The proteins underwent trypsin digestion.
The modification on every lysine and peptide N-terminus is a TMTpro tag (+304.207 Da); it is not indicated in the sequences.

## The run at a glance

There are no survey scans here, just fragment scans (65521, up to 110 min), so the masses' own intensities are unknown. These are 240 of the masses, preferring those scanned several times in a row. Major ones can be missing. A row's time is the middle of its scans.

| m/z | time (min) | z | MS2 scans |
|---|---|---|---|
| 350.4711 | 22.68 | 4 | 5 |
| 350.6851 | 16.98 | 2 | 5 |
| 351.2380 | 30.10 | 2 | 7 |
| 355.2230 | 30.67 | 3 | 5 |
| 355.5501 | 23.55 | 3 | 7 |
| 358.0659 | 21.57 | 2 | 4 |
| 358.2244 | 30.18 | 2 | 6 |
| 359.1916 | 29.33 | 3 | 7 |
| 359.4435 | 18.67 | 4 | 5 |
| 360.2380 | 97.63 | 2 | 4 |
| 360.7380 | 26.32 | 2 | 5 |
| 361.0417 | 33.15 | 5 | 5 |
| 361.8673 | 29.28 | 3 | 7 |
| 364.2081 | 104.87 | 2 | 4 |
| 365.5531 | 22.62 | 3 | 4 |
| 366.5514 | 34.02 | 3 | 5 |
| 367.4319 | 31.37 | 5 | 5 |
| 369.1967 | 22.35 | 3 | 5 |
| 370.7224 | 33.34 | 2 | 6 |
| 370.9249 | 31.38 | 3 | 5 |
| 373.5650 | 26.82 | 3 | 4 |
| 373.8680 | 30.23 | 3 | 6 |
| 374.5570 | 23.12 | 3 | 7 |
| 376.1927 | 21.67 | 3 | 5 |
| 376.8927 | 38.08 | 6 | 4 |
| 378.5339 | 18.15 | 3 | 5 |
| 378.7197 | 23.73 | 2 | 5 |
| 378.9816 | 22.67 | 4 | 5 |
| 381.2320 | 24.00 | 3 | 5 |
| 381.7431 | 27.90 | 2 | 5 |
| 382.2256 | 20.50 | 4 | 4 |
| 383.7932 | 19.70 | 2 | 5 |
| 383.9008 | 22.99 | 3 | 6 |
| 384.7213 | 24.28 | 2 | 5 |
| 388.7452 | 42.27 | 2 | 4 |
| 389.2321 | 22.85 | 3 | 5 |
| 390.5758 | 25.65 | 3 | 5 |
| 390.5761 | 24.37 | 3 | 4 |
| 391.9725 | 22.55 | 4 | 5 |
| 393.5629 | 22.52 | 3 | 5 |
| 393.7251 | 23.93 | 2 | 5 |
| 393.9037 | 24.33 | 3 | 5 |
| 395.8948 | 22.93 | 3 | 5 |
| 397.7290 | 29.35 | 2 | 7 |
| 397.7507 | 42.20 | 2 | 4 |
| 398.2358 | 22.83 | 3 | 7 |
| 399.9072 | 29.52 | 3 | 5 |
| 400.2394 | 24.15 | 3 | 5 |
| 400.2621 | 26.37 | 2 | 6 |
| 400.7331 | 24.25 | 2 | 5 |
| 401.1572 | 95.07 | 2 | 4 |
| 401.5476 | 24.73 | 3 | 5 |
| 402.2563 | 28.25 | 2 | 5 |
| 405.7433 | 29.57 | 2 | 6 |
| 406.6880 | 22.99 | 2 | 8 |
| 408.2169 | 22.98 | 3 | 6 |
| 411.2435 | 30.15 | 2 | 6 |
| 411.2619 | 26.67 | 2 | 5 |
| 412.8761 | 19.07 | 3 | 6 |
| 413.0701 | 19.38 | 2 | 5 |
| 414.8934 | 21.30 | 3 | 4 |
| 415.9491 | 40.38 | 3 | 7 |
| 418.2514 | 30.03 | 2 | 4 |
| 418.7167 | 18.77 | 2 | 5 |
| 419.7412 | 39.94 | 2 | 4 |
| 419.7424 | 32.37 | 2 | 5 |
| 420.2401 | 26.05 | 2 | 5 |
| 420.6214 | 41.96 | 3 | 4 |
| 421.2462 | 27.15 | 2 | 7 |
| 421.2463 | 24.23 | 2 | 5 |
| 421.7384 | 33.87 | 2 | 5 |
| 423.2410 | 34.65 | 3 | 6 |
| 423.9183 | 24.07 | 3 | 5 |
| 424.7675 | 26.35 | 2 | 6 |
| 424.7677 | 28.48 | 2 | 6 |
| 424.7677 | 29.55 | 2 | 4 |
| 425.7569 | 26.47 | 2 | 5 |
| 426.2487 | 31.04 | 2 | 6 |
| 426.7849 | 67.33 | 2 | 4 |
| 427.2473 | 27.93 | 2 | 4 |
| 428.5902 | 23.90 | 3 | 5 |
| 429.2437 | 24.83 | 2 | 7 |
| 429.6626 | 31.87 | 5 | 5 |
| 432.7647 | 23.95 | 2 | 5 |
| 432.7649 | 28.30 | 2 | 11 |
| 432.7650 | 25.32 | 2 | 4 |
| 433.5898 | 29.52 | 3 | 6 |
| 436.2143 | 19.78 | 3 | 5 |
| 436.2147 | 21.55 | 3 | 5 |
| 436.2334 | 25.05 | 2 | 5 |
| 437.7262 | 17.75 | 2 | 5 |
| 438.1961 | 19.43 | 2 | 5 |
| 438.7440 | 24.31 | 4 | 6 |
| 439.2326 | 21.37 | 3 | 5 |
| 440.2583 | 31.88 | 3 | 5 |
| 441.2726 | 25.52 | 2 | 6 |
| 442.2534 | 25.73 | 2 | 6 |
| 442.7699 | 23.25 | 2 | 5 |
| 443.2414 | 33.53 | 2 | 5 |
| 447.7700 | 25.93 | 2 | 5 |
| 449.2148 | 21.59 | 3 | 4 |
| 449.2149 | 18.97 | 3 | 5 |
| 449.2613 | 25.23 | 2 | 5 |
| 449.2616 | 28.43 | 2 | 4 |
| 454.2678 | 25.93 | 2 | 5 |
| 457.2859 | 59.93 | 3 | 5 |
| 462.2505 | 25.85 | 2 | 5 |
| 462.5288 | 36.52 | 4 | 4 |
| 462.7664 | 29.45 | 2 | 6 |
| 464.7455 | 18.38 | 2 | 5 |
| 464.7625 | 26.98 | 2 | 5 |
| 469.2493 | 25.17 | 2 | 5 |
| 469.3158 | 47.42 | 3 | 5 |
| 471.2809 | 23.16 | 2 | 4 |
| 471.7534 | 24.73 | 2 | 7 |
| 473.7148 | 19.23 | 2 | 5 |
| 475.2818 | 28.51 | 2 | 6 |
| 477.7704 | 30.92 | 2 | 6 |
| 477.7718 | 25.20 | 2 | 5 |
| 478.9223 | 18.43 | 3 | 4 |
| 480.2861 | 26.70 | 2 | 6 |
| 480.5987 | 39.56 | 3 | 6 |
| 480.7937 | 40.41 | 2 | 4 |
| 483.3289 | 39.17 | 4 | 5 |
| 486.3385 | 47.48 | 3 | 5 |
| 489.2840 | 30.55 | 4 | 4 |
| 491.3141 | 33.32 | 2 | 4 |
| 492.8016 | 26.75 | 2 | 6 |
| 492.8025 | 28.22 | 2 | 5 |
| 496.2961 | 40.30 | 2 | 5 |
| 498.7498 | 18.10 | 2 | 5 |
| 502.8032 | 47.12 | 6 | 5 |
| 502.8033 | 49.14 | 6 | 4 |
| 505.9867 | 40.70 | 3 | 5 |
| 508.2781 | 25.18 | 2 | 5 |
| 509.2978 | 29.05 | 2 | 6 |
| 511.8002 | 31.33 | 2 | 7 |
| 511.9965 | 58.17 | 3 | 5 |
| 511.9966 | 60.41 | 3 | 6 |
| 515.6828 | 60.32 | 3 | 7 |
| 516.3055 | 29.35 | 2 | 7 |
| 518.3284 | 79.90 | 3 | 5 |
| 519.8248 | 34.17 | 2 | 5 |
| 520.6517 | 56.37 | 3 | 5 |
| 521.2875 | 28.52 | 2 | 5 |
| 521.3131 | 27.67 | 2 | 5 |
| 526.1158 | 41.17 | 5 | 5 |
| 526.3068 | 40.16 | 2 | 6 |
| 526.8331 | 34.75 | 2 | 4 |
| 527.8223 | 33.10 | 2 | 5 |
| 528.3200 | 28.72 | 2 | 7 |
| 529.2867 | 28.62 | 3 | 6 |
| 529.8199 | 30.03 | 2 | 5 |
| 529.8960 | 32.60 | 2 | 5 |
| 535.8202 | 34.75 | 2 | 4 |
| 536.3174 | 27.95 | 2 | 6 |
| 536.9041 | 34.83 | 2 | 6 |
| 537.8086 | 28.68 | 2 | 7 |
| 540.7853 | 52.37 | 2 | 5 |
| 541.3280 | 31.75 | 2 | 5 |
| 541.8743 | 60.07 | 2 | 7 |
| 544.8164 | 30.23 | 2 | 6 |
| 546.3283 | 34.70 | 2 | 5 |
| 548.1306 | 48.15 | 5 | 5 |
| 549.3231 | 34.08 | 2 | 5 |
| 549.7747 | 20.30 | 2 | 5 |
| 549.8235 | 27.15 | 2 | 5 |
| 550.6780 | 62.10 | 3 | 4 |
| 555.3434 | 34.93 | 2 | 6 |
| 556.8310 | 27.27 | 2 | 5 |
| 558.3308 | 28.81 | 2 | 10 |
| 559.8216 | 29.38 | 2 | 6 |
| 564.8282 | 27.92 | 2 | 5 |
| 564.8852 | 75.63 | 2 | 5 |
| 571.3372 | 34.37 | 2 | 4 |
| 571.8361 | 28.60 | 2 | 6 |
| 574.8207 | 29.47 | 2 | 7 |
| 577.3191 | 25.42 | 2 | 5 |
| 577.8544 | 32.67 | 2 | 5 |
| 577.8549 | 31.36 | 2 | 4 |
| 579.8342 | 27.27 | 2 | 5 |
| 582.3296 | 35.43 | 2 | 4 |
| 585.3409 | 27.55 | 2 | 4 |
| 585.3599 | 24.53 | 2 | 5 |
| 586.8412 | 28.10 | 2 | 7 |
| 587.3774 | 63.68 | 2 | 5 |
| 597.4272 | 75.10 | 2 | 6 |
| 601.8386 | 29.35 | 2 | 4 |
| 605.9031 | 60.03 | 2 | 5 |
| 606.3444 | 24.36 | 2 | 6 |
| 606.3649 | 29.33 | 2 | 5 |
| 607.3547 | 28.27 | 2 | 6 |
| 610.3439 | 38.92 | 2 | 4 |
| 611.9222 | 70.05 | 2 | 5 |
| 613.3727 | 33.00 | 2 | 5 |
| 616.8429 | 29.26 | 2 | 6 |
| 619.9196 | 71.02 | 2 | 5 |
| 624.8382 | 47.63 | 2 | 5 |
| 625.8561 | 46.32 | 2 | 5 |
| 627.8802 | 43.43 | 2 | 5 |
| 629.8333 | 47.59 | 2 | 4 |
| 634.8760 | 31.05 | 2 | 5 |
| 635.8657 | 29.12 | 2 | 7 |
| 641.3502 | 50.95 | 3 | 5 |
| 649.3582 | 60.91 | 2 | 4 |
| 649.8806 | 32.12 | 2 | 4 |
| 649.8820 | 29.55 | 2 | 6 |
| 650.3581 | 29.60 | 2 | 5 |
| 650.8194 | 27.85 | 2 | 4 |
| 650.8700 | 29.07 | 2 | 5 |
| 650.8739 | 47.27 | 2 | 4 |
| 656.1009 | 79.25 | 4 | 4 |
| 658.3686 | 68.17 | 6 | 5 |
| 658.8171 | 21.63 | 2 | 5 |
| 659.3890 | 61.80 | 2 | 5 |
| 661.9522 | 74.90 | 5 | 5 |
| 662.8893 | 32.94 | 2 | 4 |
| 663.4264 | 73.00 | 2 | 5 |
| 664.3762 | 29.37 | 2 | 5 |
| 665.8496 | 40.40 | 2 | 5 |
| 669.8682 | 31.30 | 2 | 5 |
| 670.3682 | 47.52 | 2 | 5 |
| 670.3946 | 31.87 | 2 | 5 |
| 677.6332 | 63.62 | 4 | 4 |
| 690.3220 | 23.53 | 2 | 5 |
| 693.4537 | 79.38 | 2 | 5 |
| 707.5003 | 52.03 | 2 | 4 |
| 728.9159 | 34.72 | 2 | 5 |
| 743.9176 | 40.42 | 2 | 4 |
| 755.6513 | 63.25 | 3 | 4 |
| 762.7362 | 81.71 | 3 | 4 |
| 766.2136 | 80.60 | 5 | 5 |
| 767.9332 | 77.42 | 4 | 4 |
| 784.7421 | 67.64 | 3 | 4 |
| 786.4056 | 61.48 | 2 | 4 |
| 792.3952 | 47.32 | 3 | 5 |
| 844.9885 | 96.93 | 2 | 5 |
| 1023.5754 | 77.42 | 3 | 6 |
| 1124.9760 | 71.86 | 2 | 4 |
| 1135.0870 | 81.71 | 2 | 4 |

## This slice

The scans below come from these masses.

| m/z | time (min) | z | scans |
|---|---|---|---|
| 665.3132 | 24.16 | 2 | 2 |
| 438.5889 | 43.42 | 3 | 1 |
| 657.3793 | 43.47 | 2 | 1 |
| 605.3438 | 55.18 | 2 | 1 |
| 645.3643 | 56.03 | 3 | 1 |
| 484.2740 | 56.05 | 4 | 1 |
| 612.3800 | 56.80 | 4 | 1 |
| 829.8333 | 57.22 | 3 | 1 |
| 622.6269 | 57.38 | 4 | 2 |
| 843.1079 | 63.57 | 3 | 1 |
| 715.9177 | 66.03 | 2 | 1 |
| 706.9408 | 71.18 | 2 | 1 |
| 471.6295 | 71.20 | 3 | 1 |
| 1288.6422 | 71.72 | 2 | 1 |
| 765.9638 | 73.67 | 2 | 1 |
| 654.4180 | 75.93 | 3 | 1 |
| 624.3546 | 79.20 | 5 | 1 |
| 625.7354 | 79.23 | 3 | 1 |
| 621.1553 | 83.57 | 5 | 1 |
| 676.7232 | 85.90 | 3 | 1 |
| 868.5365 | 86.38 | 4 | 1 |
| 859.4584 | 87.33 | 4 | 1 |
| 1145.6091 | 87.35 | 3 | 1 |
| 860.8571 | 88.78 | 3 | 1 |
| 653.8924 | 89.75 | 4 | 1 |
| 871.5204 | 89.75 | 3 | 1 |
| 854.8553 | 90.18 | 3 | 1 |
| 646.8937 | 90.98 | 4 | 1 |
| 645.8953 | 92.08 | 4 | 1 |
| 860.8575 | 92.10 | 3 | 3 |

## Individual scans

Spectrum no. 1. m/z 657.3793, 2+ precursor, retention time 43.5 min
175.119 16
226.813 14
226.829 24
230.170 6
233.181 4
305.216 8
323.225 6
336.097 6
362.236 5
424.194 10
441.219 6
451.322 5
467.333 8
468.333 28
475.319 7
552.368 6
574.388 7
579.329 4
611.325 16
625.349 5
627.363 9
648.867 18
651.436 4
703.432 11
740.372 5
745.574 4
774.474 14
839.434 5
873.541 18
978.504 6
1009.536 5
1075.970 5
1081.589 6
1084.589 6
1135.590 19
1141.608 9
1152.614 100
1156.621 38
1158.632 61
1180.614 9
Candidates, best first:
- GIVEAVHER: confident
Peak labels: y1 at 175.119, tag ion at 305.216, b1 at 362.236, y3-NH3 at 424.194, y3 at 441.219, b2 at 475.319, b3 at 574.388, y5 at 611.325, parent-NH3++ at 648.867, b4 at 703.432, y6 at 740.372, b5 at 774.474, y7 at 839.434, b6 at 873.541

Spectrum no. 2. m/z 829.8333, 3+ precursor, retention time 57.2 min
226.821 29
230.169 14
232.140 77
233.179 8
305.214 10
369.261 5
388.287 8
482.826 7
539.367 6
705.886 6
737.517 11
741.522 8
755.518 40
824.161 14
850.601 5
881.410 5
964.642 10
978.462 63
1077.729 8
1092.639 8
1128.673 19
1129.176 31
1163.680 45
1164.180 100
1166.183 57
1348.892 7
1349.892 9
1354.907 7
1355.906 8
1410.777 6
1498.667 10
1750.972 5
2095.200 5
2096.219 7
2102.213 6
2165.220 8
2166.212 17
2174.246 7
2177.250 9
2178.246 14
Candidates, best first:
- KLNIKPGQTTFDGR: confident
Peak labels: y2 at 232.140, tag ion at 305.214, b1++ at 369.261, b3++ at 482.826, b4++ at 539.367, y10++ at 705.886, b1 at 737.517, b5++ at 755.518, parent-NH3+++ at 824.161, b2 at 850.601, y8 at 881.410, b3 at 964.642, y9 at 978.462, b4 at 1077.729, b12++ at 1128.673, b12++ isotope at 1129.176, y10 at 1410.777, y13 at 1750.972

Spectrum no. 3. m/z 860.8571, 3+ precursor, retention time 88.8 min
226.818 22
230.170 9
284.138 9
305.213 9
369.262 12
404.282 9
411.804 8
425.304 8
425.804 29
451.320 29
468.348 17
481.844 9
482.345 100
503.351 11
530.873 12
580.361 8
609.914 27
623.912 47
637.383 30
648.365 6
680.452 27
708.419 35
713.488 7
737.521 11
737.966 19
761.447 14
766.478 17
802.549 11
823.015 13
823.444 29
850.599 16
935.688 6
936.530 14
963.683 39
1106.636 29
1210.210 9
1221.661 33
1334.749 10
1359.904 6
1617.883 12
Candidates, best first:
- KLLPWIDGLLDAGEK: confident
Peak labels: internal-PW at 284.138, tag ion at 305.213, b1++ at 369.262, b2++ at 425.804, y1 at 451.320, b3++ at 482.345, b4++ at 530.873, y2 at 580.361, b5++ at 623.912, y3 at 637.383, b6++ at 680.452, y4 at 708.419, b1 at 737.521, b7++ at 737.966, b8++ at 766.478, b9++ at 823.015, y5 at 823.444, b2 at 850.599, a3 at 935.688, y6 at 936.530, b3 at 963.683, y8 at 1106.636, y9 at 1221.661, y10 at 1334.749, b6 at 1359.904, y12 at 1617.883

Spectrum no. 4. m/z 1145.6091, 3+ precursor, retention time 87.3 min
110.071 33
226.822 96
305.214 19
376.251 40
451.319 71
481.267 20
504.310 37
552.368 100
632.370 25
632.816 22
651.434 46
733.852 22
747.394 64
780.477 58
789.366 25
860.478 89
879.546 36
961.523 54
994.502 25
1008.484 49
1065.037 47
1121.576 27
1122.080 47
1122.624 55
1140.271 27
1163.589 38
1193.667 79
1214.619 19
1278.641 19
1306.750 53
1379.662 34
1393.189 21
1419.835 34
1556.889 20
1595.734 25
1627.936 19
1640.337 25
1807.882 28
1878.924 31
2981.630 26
Candidates, best first:
- AQGADITSDTDSELVAHLIANEVEVTK: confident
Peak labels: immonium H at 110.071, tag ion at 305.214, b1 at 376.251, y1 at 451.319, b2 at 504.310, y2 at 552.368, b4 at 632.370, y3 at 651.434, b5 at 747.394, y4 at 780.477, b6 at 860.478, y5 at 879.546, b7 at 961.523, b18++ at 1065.037, b19++ at 1121.576, b19++ isotope at 1122.080, y7 at 1122.624, b9 at 1163.589, y8 at 1193.667, b22++ at 1278.641, y9 at 1306.750, b11 at 1379.662, y10 at 1419.835, y11 at 1556.889, b13 at 1595.734, y12 at 1627.936, b15 at 1807.882, b16 at 1878.924

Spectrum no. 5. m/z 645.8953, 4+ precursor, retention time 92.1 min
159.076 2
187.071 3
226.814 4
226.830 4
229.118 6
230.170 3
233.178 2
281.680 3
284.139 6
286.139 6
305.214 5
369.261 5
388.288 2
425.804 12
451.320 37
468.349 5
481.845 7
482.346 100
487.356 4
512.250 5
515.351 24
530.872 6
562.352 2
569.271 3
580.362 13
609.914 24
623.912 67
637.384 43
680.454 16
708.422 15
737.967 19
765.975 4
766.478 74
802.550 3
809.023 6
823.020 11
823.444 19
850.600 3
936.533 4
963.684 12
Same neutral mass as scan 3, in a different charge state, but 3 min later. The peaks in common include that scan's b8++, b9++, y1, y2, y3, y4, y5 and y6.
Candidates, best first:
- KLLPWIDGLLDAGEK: confident
Peak labels: internal-DA-CO at 159.076, internal-DA at 187.071, internal-ID at 229.118, y2-H2O++ at 281.680, internal-PW at 284.139, internal-IDG at 286.139, tag ion at 305.214, b1++ at 369.261, b2++ at 425.804, y1 at 451.320, b3++ at 482.346, internal-PWID at 512.250, b4++ at 530.872, y2-H2O at 562.352, internal-PWIDG at 569.271, y2 at 580.362, b5++ at 623.912, y3 at 637.384, b6++ at 680.454, y4 at 708.422, b7++ at 737.967, b8++ at 766.478, b9++ at 823.020, y5 at 823.444, b2 at 850.600, y6 at 936.533, b3 at 963.684

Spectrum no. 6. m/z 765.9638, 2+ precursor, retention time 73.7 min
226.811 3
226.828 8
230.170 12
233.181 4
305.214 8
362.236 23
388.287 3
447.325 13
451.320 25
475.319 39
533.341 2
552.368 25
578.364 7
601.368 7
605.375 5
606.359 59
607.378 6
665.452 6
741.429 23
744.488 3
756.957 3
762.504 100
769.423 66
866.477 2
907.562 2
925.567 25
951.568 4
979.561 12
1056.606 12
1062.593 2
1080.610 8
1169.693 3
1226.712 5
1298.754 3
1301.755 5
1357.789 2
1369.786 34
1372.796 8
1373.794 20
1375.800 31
Candidates, best first:
- GIMYPLTK: confident
Peak labels: tag ion at 305.214, b1 at 362.236, a2 at 447.325, y1 at 451.320, b2 at 475.319, y2 at 552.368, a3 at 578.364, b3 at 606.359, y3 at 665.452, a4 at 741.429, y4-H2O at 744.488, parent-H2O++ at 756.957, y4 at 762.504, b4 at 769.423, b5 at 866.477, y5-H2O at 907.562, y5 at 925.567, a6 at 951.568, b6 at 979.561, y6 at 1056.606, b7-H2O at 1062.593, b7 at 1080.610, y7 at 1169.693

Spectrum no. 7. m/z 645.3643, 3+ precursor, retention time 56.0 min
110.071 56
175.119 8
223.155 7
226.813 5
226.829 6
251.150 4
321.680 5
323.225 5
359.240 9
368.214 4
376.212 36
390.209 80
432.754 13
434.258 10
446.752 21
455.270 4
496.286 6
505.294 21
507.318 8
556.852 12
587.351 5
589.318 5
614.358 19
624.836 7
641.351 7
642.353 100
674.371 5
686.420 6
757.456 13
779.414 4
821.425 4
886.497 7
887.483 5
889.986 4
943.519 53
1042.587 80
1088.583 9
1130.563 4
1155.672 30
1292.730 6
Candidates, best first:
- EAHHIVGEAVVEAIR: confident
Peak labels: immonium H at 110.071, y1 at 175.119, internal-HI-CO at 223.155, internal-HI at 251.150, b3++ at 321.680, y3 at 359.240, b4++ at 390.209, b1 at 434.258, b5++ at 446.752, b6++ at 496.286, b2 at 505.294, y5 at 587.351, b8++ at 589.318, a3 at 614.358, b9++ at 624.836, b3 at 642.353, b10++ at 674.371, y6 at 686.420, y7 at 757.456, b4 at 779.414, y8 at 886.497, y9 at 943.519, y10 at 1042.587, y11 at 1155.672, y12 at 1292.730

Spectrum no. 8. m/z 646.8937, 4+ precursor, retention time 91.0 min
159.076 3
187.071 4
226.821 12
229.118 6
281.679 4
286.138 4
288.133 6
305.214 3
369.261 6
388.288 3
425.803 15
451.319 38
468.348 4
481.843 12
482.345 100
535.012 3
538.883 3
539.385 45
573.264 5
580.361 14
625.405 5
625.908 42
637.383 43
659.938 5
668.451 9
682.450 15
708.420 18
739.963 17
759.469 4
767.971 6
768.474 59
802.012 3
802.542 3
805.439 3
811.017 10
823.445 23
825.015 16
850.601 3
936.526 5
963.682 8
Relative to scan 5, the neutral mass is about 3.99 Da heavier. The peaks in common include scan 5's b3, b3++, y1, y2, y3, y4, y5 and y6. Moved by the same mass, divided by the ion's charge: scan 5's b5++ to 625.908, b6++ to 682.450, b7++ to 739.963, b8++ to 768.474, b9++ to 825.015.
Candidates, best first:
- KLLPW(kyn)IDGLLDAGEK: probable
Peak labels: internal-DA-CO at 159.076, internal-DA at 187.071, internal-ID at 229.118, y2-H2O++ at 281.679, internal-IDG at 286.138, internal-PW(kyn) at 288.133, tag ion at 305.214, b1++ at 369.261, b2++ at 425.803, y1 at 451.319, b3++ at 482.345, internal-PW(kyn)IDG at 573.264, y2 at 580.361, b5++ at 625.908, y3 at 637.383, b6++ at 682.450, y4 at 708.420, b7++ at 739.963, b8-H2O++ at 759.469, b8++ at 768.474, y5-H2O at 805.439, y5 at 823.445, b9++ at 825.015, b2 at 850.601, y6 at 936.526, b3 at 963.682

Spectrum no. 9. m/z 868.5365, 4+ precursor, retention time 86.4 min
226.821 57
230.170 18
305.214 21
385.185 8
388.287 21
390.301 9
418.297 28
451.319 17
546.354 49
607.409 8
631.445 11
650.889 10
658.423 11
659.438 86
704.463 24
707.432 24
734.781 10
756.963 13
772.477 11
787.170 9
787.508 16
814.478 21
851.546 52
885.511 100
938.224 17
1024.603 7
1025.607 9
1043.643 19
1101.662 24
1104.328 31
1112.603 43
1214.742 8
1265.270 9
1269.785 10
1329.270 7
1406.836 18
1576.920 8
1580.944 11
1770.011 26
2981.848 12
Candidates, best first:
- LQLPWTILKPAGKPSNPTSQLIR: probable
Peak labels: tag ion at 305.214, internal-PWT at 385.185, a1 at 390.301, b1 at 418.297, b2 at 546.354, a3 at 631.445, internal-KPAG at 658.423, b3 at 659.438, y15+++ at 734.781, y16+++ at 772.477, b13+++ at 787.170, b13+++ isotope at 787.508, y7 at 814.478, b9++ at 851.546, y14++ at 885.511, y20+++ at 938.224, b6-H2O at 1025.607, y15++ at 1101.662, y10 at 1112.603, y17++ at 1214.742, y18++ at 1265.270, b8 at 1269.785, y20++ at 1406.836, y14 at 1770.011

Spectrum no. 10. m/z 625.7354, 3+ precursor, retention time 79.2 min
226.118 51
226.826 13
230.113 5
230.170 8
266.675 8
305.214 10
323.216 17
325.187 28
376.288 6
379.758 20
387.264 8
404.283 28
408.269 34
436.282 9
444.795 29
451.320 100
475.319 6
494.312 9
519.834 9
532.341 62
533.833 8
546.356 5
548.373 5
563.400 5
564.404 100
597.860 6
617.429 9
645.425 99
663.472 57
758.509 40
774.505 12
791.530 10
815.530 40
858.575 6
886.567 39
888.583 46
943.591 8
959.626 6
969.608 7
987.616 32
Candidates, best first:
- VQLLGATPQVIK: confident
Peak labels: internal-PQ at 226.118, internal-GAT at 230.113, tag ion at 305.214, internal-PQV at 325.187, a1 at 376.288, b1 at 404.283, y5-NH3++ at 436.282, y5++ at 444.795, y1 at 451.320, b2 at 532.341, y2 at 564.404, a3 at 617.429, b3 at 645.425, y3 at 663.472, b4 at 758.509, y4-NH3 at 774.505, y4 at 791.530, b5 at 815.530, a6 at 858.575, b6 at 886.567, y5 at 888.583, a7 at 959.626, b7-H2O at 969.608, b7 at 987.616

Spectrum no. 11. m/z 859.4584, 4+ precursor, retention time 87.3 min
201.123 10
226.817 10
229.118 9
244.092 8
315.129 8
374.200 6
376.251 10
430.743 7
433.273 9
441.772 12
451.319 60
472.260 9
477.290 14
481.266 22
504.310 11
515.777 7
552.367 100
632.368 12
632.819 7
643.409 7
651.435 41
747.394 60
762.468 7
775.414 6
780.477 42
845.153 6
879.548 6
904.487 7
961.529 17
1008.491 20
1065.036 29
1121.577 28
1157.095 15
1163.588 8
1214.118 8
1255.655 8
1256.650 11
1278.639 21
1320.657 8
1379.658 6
The same neutral mass as scan 4, in a different charge state and at about the same time. The peaks in common include scan 4's b18++, b19++, b22++, y1, y2, y3, y4 and y5.
Candidates, best first:
- AQGADITSDTDSELVAHLIANEVEVTK: confident
Peak labels: internal-VT at 201.123, internal-DI at 229.118, internal-NE at 244.092, internal-ANE at 315.129, b1 at 376.251, y1 at 451.319, b2 at 504.310, y2 at 552.367, b4 at 632.368, y3 at 651.435, b5 at 747.394, y4-H2O at 762.468, y4 at 780.477, y5 at 879.548, b7 at 961.529, b17++ at 1008.491, b18++ at 1065.036, b19++ at 1121.577, b20++ at 1157.095, b9 at 1163.588, b21++ at 1214.118, b22++ at 1278.639, b11 at 1379.658

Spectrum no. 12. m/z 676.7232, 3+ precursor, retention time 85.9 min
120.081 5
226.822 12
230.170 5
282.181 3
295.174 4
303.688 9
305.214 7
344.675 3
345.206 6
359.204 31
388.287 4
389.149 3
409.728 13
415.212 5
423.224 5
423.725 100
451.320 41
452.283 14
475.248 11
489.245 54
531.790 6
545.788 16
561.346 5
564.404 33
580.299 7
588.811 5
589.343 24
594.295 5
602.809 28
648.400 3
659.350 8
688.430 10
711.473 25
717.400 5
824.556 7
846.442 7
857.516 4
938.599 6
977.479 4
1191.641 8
Candidates, best first:
- FHQEMLNLFLK: confident
Peak labels: immonium F at 120.081, b2++ at 295.174, tag ion at 305.214, b3++ at 359.204, internal-QEM at 389.149, b4-NH3++ at 415.212, b4++ at 423.725, y1 at 451.320, b1 at 452.283, b5++ at 489.245, b6++ at 545.788, a2 at 561.346, y2 at 564.404, b2 at 589.343, b7-NH3++ at 594.295, b7++ at 602.809, b8++ at 659.350, y3 at 711.473, b3 at 717.400, y4 at 824.556, b4 at 846.442, y5 at 938.599, b5 at 977.479

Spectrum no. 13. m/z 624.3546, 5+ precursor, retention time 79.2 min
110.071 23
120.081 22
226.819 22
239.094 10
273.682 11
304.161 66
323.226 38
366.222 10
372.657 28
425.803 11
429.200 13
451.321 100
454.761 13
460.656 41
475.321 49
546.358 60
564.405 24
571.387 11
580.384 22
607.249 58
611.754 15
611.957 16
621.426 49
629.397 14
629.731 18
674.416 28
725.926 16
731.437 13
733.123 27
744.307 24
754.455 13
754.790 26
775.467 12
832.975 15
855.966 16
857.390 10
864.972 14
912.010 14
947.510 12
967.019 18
Candidates, best first:
- KLPKPYVM(ox)LFDLHGMDER: probable
Peak labels: immonium H at 110.071, immonium F at 120.081, y2 at 304.161, y6++ at 372.657, b2++ at 425.803, y7++ at 429.200, b4+++ at 460.656, b7+++ at 580.384, y5 at 607.249, b8+++ at 629.397, b8+++ isotope at 629.731, y6 at 744.307, b11+++ at 754.455, b11+++ isotope at 754.790, y7 at 857.390

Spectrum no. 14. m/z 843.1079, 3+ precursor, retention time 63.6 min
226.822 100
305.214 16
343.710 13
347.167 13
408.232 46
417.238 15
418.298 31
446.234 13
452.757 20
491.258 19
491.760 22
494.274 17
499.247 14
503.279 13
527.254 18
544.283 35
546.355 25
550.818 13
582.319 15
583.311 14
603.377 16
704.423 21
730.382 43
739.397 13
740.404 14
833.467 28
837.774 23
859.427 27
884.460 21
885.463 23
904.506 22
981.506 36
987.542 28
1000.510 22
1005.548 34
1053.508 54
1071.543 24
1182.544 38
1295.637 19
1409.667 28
Candidates, best first:
- IQGTEATINLEGHEGLNVGDR: confident
Peak labels: tag ion at 305.214, y3 at 347.167, b1 at 418.298, y4 at 446.234, y10++ at 527.254, b2 at 546.355, b3 at 603.377, b4 at 704.423, y7 at 730.382, b5 at 833.467, y8 at 859.427, b6 at 904.506, b7-H2O at 987.542, b7 at 1005.548, y10 at 1053.508, y11 at 1182.544, y12 at 1295.637, y13 at 1409.667

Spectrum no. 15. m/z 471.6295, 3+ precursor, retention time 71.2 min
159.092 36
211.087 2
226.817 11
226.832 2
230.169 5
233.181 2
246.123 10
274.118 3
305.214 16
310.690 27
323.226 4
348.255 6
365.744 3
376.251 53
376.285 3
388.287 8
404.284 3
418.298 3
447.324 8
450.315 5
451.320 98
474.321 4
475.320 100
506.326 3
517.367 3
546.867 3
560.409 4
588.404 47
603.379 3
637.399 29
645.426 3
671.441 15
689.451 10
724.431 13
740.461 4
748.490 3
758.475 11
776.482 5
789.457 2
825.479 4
Candidates, best first:
- AVLTSWK: confident
Peak labels: immonium W at 159.092, internal-SW-CO at 246.123, internal-SW at 274.118, tag ion at 305.214, y2-NH3++ at 310.690, a1 at 348.255, b1 at 376.251, a2 at 447.324, y1 at 451.320, b2 at 475.320, a3 at 560.409, b3 at 588.404, y2 at 637.399, b4-H2O at 671.441, b4 at 689.451, y3 at 724.431, a5 at 748.490, b5-H2O at 758.475, b5 at 776.482, y4 at 825.479

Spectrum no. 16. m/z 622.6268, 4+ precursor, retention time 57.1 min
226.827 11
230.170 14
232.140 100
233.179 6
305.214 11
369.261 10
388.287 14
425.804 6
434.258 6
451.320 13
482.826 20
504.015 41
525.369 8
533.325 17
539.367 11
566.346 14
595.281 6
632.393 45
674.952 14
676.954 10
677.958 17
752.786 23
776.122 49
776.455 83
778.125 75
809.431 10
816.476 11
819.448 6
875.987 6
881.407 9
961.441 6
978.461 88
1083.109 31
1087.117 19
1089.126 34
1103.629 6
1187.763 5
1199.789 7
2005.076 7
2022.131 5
The same neutral mass as scan 2, at another charge and at about the same time. The peaks in common include scan 2's b1++, b3++, b4++, y2, y8 and y9.
Candidates, best first:
- KLNIKPGQTTFDGR: confident
Peak labels: y2 at 232.140, tag ion at 305.214, b1++ at 369.261, b2++ at 425.804, b3++ at 482.826, b5+++ at 504.015, b4++ at 539.367, y5 at 595.281, b12+++ at 752.786, y12++ at 819.448, y13++ at 875.987, y8 at 881.407, y9-NH3 at 961.441, y9 at 978.461

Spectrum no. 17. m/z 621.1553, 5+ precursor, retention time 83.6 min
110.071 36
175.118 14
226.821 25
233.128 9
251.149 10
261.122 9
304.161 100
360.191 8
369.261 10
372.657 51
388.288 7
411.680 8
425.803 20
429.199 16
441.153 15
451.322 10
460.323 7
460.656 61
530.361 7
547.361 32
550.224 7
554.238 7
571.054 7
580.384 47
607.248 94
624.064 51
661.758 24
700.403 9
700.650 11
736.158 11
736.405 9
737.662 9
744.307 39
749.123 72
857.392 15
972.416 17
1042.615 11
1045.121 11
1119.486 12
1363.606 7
Compared with scan 13, the neutral mass is about 16.00 Da lighter. Recurring here: scan 13's b4+++, b7+++, y2, y5, y6, y6++, y7 and y7++. Shifted by that mass, divided by the ion's charge: scan 13's b8+++ to 624.064, b11+++ to 749.123.
Candidates, best first:
- KLPKPYVMLFDLHGMDER: confident
Peak labels: immonium H at 110.071, y1 at 175.118, internal-PY-CO at 233.128, internal-LH at 251.149, internal-PY at 261.122, y2 at 304.161, internal-PYV at 360.191, b1++ at 369.261, y6++ at 372.657, b2++ at 425.803, y7++ at 429.199, internal-HGMD at 441.153, b4+++ at 460.656, internal-PK at 530.361, b6+++ at 547.361, y4 at 550.224, b7+++ at 580.384, y5 at 607.248, b8+++ at 624.064, b9+++ at 661.758, y6 at 744.307, b11+++ at 749.123, y7 at 857.392, y8 at 972.416, y9 at 1119.486, y11 at 1363.606

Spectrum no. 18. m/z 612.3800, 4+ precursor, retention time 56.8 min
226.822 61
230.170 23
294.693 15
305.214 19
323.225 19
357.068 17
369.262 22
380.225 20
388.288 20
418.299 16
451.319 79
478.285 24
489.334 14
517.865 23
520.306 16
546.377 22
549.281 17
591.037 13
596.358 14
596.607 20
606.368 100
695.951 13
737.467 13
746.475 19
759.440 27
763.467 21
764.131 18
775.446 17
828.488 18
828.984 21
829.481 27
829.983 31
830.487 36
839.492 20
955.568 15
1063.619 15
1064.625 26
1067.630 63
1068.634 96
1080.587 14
Candidates, best first:
- LAIKGPTTTPVGGGHK: confident
Peak labels: y2++ at 294.693, tag ion at 305.214, y5++ at 380.225, b1 at 418.299, y1 at 451.319, y7++ at 478.285, b2 at 489.334, b4++ at 517.865, b5++ at 546.377, b8++ at 695.951, b9-H2O++ at 737.467, b9++ at 746.475, y5 at 759.440, y7 at 955.568

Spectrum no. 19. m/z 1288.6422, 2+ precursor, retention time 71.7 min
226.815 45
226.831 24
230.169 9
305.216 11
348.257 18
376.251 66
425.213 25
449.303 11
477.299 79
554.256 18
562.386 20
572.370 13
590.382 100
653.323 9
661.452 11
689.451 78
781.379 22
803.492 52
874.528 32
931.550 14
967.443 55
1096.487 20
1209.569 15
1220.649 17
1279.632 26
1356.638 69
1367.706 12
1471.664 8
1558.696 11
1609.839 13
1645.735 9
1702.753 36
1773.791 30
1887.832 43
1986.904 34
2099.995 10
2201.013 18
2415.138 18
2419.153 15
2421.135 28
Candidates, best first:
- ATIVNAGSSDFLEGEQVEYSR: confident
Peak labels: tag ion at 305.216, a1 at 348.257, b1 at 376.251, y3 at 425.213, a2 at 449.303, b2 at 477.299, y4 at 554.256, a3 at 562.386, b3-H2O at 572.370, b3 at 590.382, y5 at 653.323, a4 at 661.452, b4 at 689.451, y6 at 781.379, b5 at 803.492, b6 at 874.528, b7 at 931.550, y8 at 967.443, y9 at 1096.487, y10 at 1209.569, b10 at 1220.649, parent-H2O++ at 1279.632, y11 at 1356.638, b11 at 1367.706, y12 at 1471.664, y13 at 1558.696, b13 at 1609.839, y14 at 1645.735, y15 at 1702.753, y16 at 1773.791, y17 at 1887.832, y18 at 1986.904, y19 at 2099.995, y20 at 2201.013

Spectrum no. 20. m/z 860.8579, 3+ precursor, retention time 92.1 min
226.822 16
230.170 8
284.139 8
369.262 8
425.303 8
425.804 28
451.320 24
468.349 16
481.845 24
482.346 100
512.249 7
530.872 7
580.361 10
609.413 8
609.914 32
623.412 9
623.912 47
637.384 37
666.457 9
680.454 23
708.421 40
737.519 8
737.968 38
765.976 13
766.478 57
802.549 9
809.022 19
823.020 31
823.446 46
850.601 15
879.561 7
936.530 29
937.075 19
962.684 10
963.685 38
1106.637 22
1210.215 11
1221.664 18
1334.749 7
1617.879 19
Same neutral mass as scan 5, in a different charge state and at about the same time. The peaks in common include scan 5's b8++, b9++, y1, y2, y3, y4, y5 and y6.
Candidates, best first:
- KLLPWIDGLLDAGEK: confident
Peak labels: internal-PW at 284.139, b1++ at 369.262, b2++ at 425.804, y1 at 451.320, b3++ at 482.346, internal-PWID at 512.249, b4++ at 530.872, y2 at 580.361, b5++ at 623.912, y3 at 637.384, b6++ at 680.454, y4 at 708.421, b1 at 737.519, b7++ at 737.968, b8++ at 766.478, b9++ at 823.020, y5 at 823.446, b2 at 850.601, b10++ at 879.561, y6 at 936.530, b11++ at 937.075, b3 at 963.685, y8 at 1106.637, y9 at 1221.664, y10 at 1334.749, y12 at 1617.879

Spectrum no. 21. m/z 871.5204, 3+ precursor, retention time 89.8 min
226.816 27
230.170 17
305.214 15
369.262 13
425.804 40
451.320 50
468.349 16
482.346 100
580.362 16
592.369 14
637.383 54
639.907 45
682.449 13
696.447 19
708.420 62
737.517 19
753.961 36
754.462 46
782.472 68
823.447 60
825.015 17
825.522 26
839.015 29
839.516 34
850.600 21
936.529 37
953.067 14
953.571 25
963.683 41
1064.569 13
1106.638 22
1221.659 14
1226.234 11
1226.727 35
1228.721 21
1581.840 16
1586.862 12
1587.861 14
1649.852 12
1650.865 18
Compared with scan 5, this peptide measures about 31.99 Da heavier. The peaks in common include scan 5's b3, b3++, y1, y2, y3, y4, y5 and y6. Shifted by that mass, divided by the ion's charge: scan 5's b5++ to 639.907, b6++ to 696.447, b7++ to 753.961, b8++ to 782.472, b9++ to 839.015.
Candidates, best first:
- KLLPW(diox)IDGLLDAGEK: probable
Peak labels: tag ion at 305.214, b1++ at 369.262, b2++ at 425.804, y1 at 451.320, b3++ at 482.346, y2 at 580.362, y3 at 637.383, b5++ at 639.907, b6++ at 696.447, y4 at 708.420, b1 at 737.517, b7++ at 753.961, b7++ isotope at 754.462, b8++ at 782.472, y5 at 823.447, b9++ at 839.015, b9++ isotope at 839.516, b2 at 850.600, y6 at 936.529, b11++ at 953.067, b11++ isotope at 953.571, b3 at 963.683, y8 at 1106.638, y9 at 1221.659

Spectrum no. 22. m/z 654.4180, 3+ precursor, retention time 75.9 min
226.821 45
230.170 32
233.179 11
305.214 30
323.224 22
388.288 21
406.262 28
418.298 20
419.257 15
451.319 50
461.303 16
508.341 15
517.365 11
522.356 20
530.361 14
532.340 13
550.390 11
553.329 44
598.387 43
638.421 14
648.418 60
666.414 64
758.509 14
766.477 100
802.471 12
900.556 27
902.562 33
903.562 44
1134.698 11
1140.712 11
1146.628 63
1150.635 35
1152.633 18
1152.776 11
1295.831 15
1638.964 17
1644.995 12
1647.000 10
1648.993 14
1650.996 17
Candidates, best first:
- TFLPKPFAK: confident
Peak labels: tag ion at 305.214, b1 at 406.262, y1 at 451.319, y2 at 522.356, internal-PK at 530.361, b2 at 553.329, b5++ at 598.387, a3 at 638.421, y6++ at 648.418, b3 at 666.414, y4 at 766.477, y6 at 1295.831

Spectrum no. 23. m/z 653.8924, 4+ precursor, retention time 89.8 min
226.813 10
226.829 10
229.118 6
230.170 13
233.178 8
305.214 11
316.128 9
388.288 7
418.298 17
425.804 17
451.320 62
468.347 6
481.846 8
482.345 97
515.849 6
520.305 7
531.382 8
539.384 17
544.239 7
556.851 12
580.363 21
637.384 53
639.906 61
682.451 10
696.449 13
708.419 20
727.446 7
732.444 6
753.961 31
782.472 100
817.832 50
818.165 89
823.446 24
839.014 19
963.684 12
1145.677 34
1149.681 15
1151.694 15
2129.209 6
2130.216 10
The same neutral mass as scan 21, in a different charge state and at about the same time. The peaks in common include that scan's b7++, b8++, b9++, y1, y2, y3, y4 and y5.
Candidates, best first:
- KLLPW(diox)IDGLLDAGEK: probable
Peak labels: internal-ID at 229.118, tag ion at 305.214, internal-PW(diox) at 316.128, b2++ at 425.804, y1 at 451.320, b3++ at 482.345, internal-PW(diox)ID at 544.239, y2 at 580.363, y3 at 637.384, b5++ at 639.906, b6++ at 696.449, y4 at 708.419, b7++ at 753.961, b8++ at 782.472, y5 at 823.446, b9++ at 839.014, b3 at 963.684

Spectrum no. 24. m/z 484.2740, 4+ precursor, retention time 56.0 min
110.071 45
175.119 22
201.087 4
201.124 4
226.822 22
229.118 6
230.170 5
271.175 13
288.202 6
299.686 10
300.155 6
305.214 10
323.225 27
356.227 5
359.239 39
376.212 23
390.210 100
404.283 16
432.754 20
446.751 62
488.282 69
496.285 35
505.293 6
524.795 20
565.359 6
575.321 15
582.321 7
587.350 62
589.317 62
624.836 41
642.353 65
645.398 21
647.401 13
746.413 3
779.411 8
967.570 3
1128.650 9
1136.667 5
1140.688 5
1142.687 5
Same neutral mass as scan 7, at another charge and at about the same time. The peaks in common include that scan's b4++, b5++, b6++, b8++, b9++, y1, y3 and y5.
Candidates, best first:
- EAHHIVGEAVVEAIR: confident
Peak labels: immonium H at 110.071, y1 at 175.119, internal-EA at 201.087, internal-VE-CO at 201.124, internal-VE at 229.118, y2-NH3 at 271.175, y2 at 288.202, internal-EAV at 300.155, tag ion at 305.214, y3 at 359.239, b4++ at 390.210, b5++ at 446.751, y4 at 488.282, b6++ at 496.285, b2 at 505.293, b7++ at 524.795, y5 at 587.350, b8++ at 589.317, b9++ at 624.836, b3 at 642.353, b4 at 779.411

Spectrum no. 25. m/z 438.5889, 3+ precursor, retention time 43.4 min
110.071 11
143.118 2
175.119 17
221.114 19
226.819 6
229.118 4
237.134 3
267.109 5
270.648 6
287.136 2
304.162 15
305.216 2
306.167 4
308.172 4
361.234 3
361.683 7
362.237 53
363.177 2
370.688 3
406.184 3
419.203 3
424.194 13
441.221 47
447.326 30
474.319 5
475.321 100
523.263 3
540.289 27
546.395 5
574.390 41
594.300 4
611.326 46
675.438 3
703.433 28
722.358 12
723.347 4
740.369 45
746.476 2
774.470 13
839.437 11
The same neutral mass as scan 1, at another charge and at about the same time. Recurring here: that scan's b3, b4, b5, y1, y3, y5, y6 and y7.
Candidates, best first:
- GIVEAVHER: confident
Peak labels: immonium H at 110.071, y1 at 175.119, y3++ at 221.114, internal-VE at 229.118, internal-VH at 237.134, internal-HE at 267.109, y4++ at 270.648, y2-NH3 at 287.136, y2 at 304.162, tag ion at 305.216, y5++ at 306.167, internal-AVH at 308.172, y6-H2O++ at 361.683, b1 at 362.237, y6++ at 370.688, y3-NH3 at 424.194, y3 at 441.221, a2 at 447.326, b2 at 475.321, y4-NH3 at 523.263, y4 at 540.289, a3 at 546.395, b3 at 574.390, y5-NH3 at 594.300, y5 at 611.326, a4 at 675.438, b4 at 703.433, y6-H2O at 722.358, y6-NH3 at 723.347, y6 at 740.369, a5 at 746.476, b5 at 774.470, y7 at 839.437

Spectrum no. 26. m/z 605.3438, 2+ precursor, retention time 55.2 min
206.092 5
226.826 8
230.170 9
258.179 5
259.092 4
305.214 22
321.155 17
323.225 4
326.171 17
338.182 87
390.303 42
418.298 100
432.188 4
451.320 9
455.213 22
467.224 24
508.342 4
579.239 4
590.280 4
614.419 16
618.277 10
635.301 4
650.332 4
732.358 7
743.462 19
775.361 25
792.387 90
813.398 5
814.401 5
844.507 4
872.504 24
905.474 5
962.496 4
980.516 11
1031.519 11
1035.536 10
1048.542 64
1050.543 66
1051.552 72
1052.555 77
Candidates, best first:
- IPVEEYR: probable
Peak labels: internal-EE at 259.092, tag ion at 305.214, y2-NH3 at 321.155, internal-PVE at 326.171, y2 at 338.182, a1 at 390.303, b1 at 418.298, internal-PVEE at 455.213, y3 at 467.224, y4-NH3 at 579.239, b3 at 614.419, internal-PVEEY at 618.277, b4 at 743.462, y6-NH3 at 775.361, y6 at 792.387, a5 at 844.507, b5 at 872.504

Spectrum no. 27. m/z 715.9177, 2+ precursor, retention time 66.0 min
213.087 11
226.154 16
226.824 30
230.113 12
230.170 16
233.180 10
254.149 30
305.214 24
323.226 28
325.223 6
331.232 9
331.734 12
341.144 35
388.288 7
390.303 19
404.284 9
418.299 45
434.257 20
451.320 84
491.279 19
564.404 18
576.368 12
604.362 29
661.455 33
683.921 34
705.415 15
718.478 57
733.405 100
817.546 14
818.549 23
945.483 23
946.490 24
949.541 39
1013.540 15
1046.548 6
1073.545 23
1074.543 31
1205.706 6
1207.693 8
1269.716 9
Candidates, best first: no peptide assigned
Some peaks fit a peptide that may have been co-isolated: EGIEPDQPGVVGPIK, 3+, precursor 715.08. Ions: y1 at 451.320, b2 at 491.279, y2 at 564.404, b3 at 604.362, y3 at 661.455, y4 at 718.478, b4 at 733.405, y5 at 817.546, b6 at 945.483, b7 at 1073.545

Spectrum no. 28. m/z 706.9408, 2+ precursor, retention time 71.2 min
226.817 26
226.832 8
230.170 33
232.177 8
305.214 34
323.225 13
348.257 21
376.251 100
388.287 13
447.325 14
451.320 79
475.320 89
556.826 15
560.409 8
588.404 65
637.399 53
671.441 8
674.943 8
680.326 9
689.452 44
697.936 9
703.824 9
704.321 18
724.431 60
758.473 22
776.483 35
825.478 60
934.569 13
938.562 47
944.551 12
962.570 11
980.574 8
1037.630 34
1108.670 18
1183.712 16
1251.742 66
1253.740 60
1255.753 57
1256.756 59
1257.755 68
Same neutral mass as scan 15, in a different charge state and at about the same time. Shared peaks include scan 15's b2, b3, b4, b5, y1, y2, y3 and y4.
Candidates, best first:
- AVLTSWK: confident
Peak labels: tag ion at 305.214, a1 at 348.257, b1 at 376.251, a2 at 447.325, y1 at 451.320, b2 at 475.320, a3 at 560.409, b3 at 588.404, y2 at 637.399, b4-H2O at 671.441, b4 at 689.452, parent-H2O++ at 697.936, y3 at 724.431, b5-H2O at 758.473, b5 at 776.483, y4 at 825.478, a6 at 934.569, y5 at 938.562, b6-H2O at 944.551, b6 at 962.570, y6 at 1037.630

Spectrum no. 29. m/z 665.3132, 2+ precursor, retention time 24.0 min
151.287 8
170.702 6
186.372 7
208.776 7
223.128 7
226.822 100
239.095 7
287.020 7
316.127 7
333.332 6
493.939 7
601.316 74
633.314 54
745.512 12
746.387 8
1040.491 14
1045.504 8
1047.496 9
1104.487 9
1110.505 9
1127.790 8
Candidates, best first: none found

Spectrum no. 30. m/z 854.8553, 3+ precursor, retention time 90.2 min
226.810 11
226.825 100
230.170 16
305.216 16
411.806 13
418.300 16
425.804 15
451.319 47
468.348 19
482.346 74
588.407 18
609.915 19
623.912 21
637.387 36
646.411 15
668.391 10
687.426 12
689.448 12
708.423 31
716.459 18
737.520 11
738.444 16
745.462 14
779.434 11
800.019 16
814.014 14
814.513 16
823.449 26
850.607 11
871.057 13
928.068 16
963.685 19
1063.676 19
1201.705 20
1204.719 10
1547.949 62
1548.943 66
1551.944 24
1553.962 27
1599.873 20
Compared with scan 3, this peptide measures about 18.01 Da lighter. Shared peaks include that scan's b2++, b3, b3++, b5++, y1, y3, y4 and y5. Shifted by that mass, divided by the ion's charge: that scan's b9++ to 814.014, y12 to 1599.873.
Candidates, best first:
- KLLPWID(-h2o)GLLDAGEK: probable
Peak labels: tag ion at 305.216, b2++ at 425.804, y1 at 451.319, b3++ at 482.346, b5++ at 623.912, y3 at 637.387, y4 at 708.423, b1 at 737.520, b9++ at 814.014, b9++ isotope at 814.513, y5 at 823.449, b2 at 850.607, b11++ at 928.068, b3 at 963.685, y12 at 1599.873

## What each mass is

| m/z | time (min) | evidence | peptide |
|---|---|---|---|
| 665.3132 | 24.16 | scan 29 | unassigned |
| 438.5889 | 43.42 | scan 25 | GIVEAVHER |
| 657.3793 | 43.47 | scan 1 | GIVEAVHER |
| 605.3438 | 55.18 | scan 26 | IPVEEYR |
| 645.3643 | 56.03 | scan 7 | EAHHIVGEAVVEAIR |
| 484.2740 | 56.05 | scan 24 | EAHHIVGEAVVEAIR |
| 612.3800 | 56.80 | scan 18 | LAIKGPTTTPVGGGHK |
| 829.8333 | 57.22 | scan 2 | KLNIKPGQTTFDGR |
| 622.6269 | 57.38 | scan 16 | KLNIKPGQTTFDGR |
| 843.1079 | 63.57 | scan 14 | IQGTEATINLEGHEGLNVGDR |
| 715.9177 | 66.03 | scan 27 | unassigned |
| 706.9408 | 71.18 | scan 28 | AVLTSWK |
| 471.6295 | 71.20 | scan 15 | AVLTSWK |
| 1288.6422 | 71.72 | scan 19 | ATIVNAGSSDFLEGEQVEYSR |
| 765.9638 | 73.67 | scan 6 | GIMYPLTK |
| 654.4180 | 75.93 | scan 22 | TFLPKPFAK |
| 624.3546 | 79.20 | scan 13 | KLPKPYVM(ox)LFDLHGMDER |
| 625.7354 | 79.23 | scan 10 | VQLLGATPQVIK |
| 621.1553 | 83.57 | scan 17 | KLPKPYVMLFDLHGMDER |
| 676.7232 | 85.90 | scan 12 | FHQEMLNLFLK |
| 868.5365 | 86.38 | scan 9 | LQLPWTILKPAGKPSNPTSQLIR |
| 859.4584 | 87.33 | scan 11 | AQGADITSDTDSELVAHLIANEVEVTK |
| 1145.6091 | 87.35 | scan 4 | AQGADITSDTDSELVAHLIANEVEVTK |
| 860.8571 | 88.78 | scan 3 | KLLPWIDGLLDAGEK |
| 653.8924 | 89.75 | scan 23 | KLLPW(diox)IDGLLDAGEK |
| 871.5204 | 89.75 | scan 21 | KLLPW(diox)IDGLLDAGEK |
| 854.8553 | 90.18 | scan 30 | KLLPWID(-h2o)GLLDAGEK |
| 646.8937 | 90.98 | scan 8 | KLLPW(kyn)IDGLLDAGEK |
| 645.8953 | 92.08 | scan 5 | KLLPWIDGLLDAGEK |
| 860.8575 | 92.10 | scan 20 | KLLPWIDGLLDAGEK |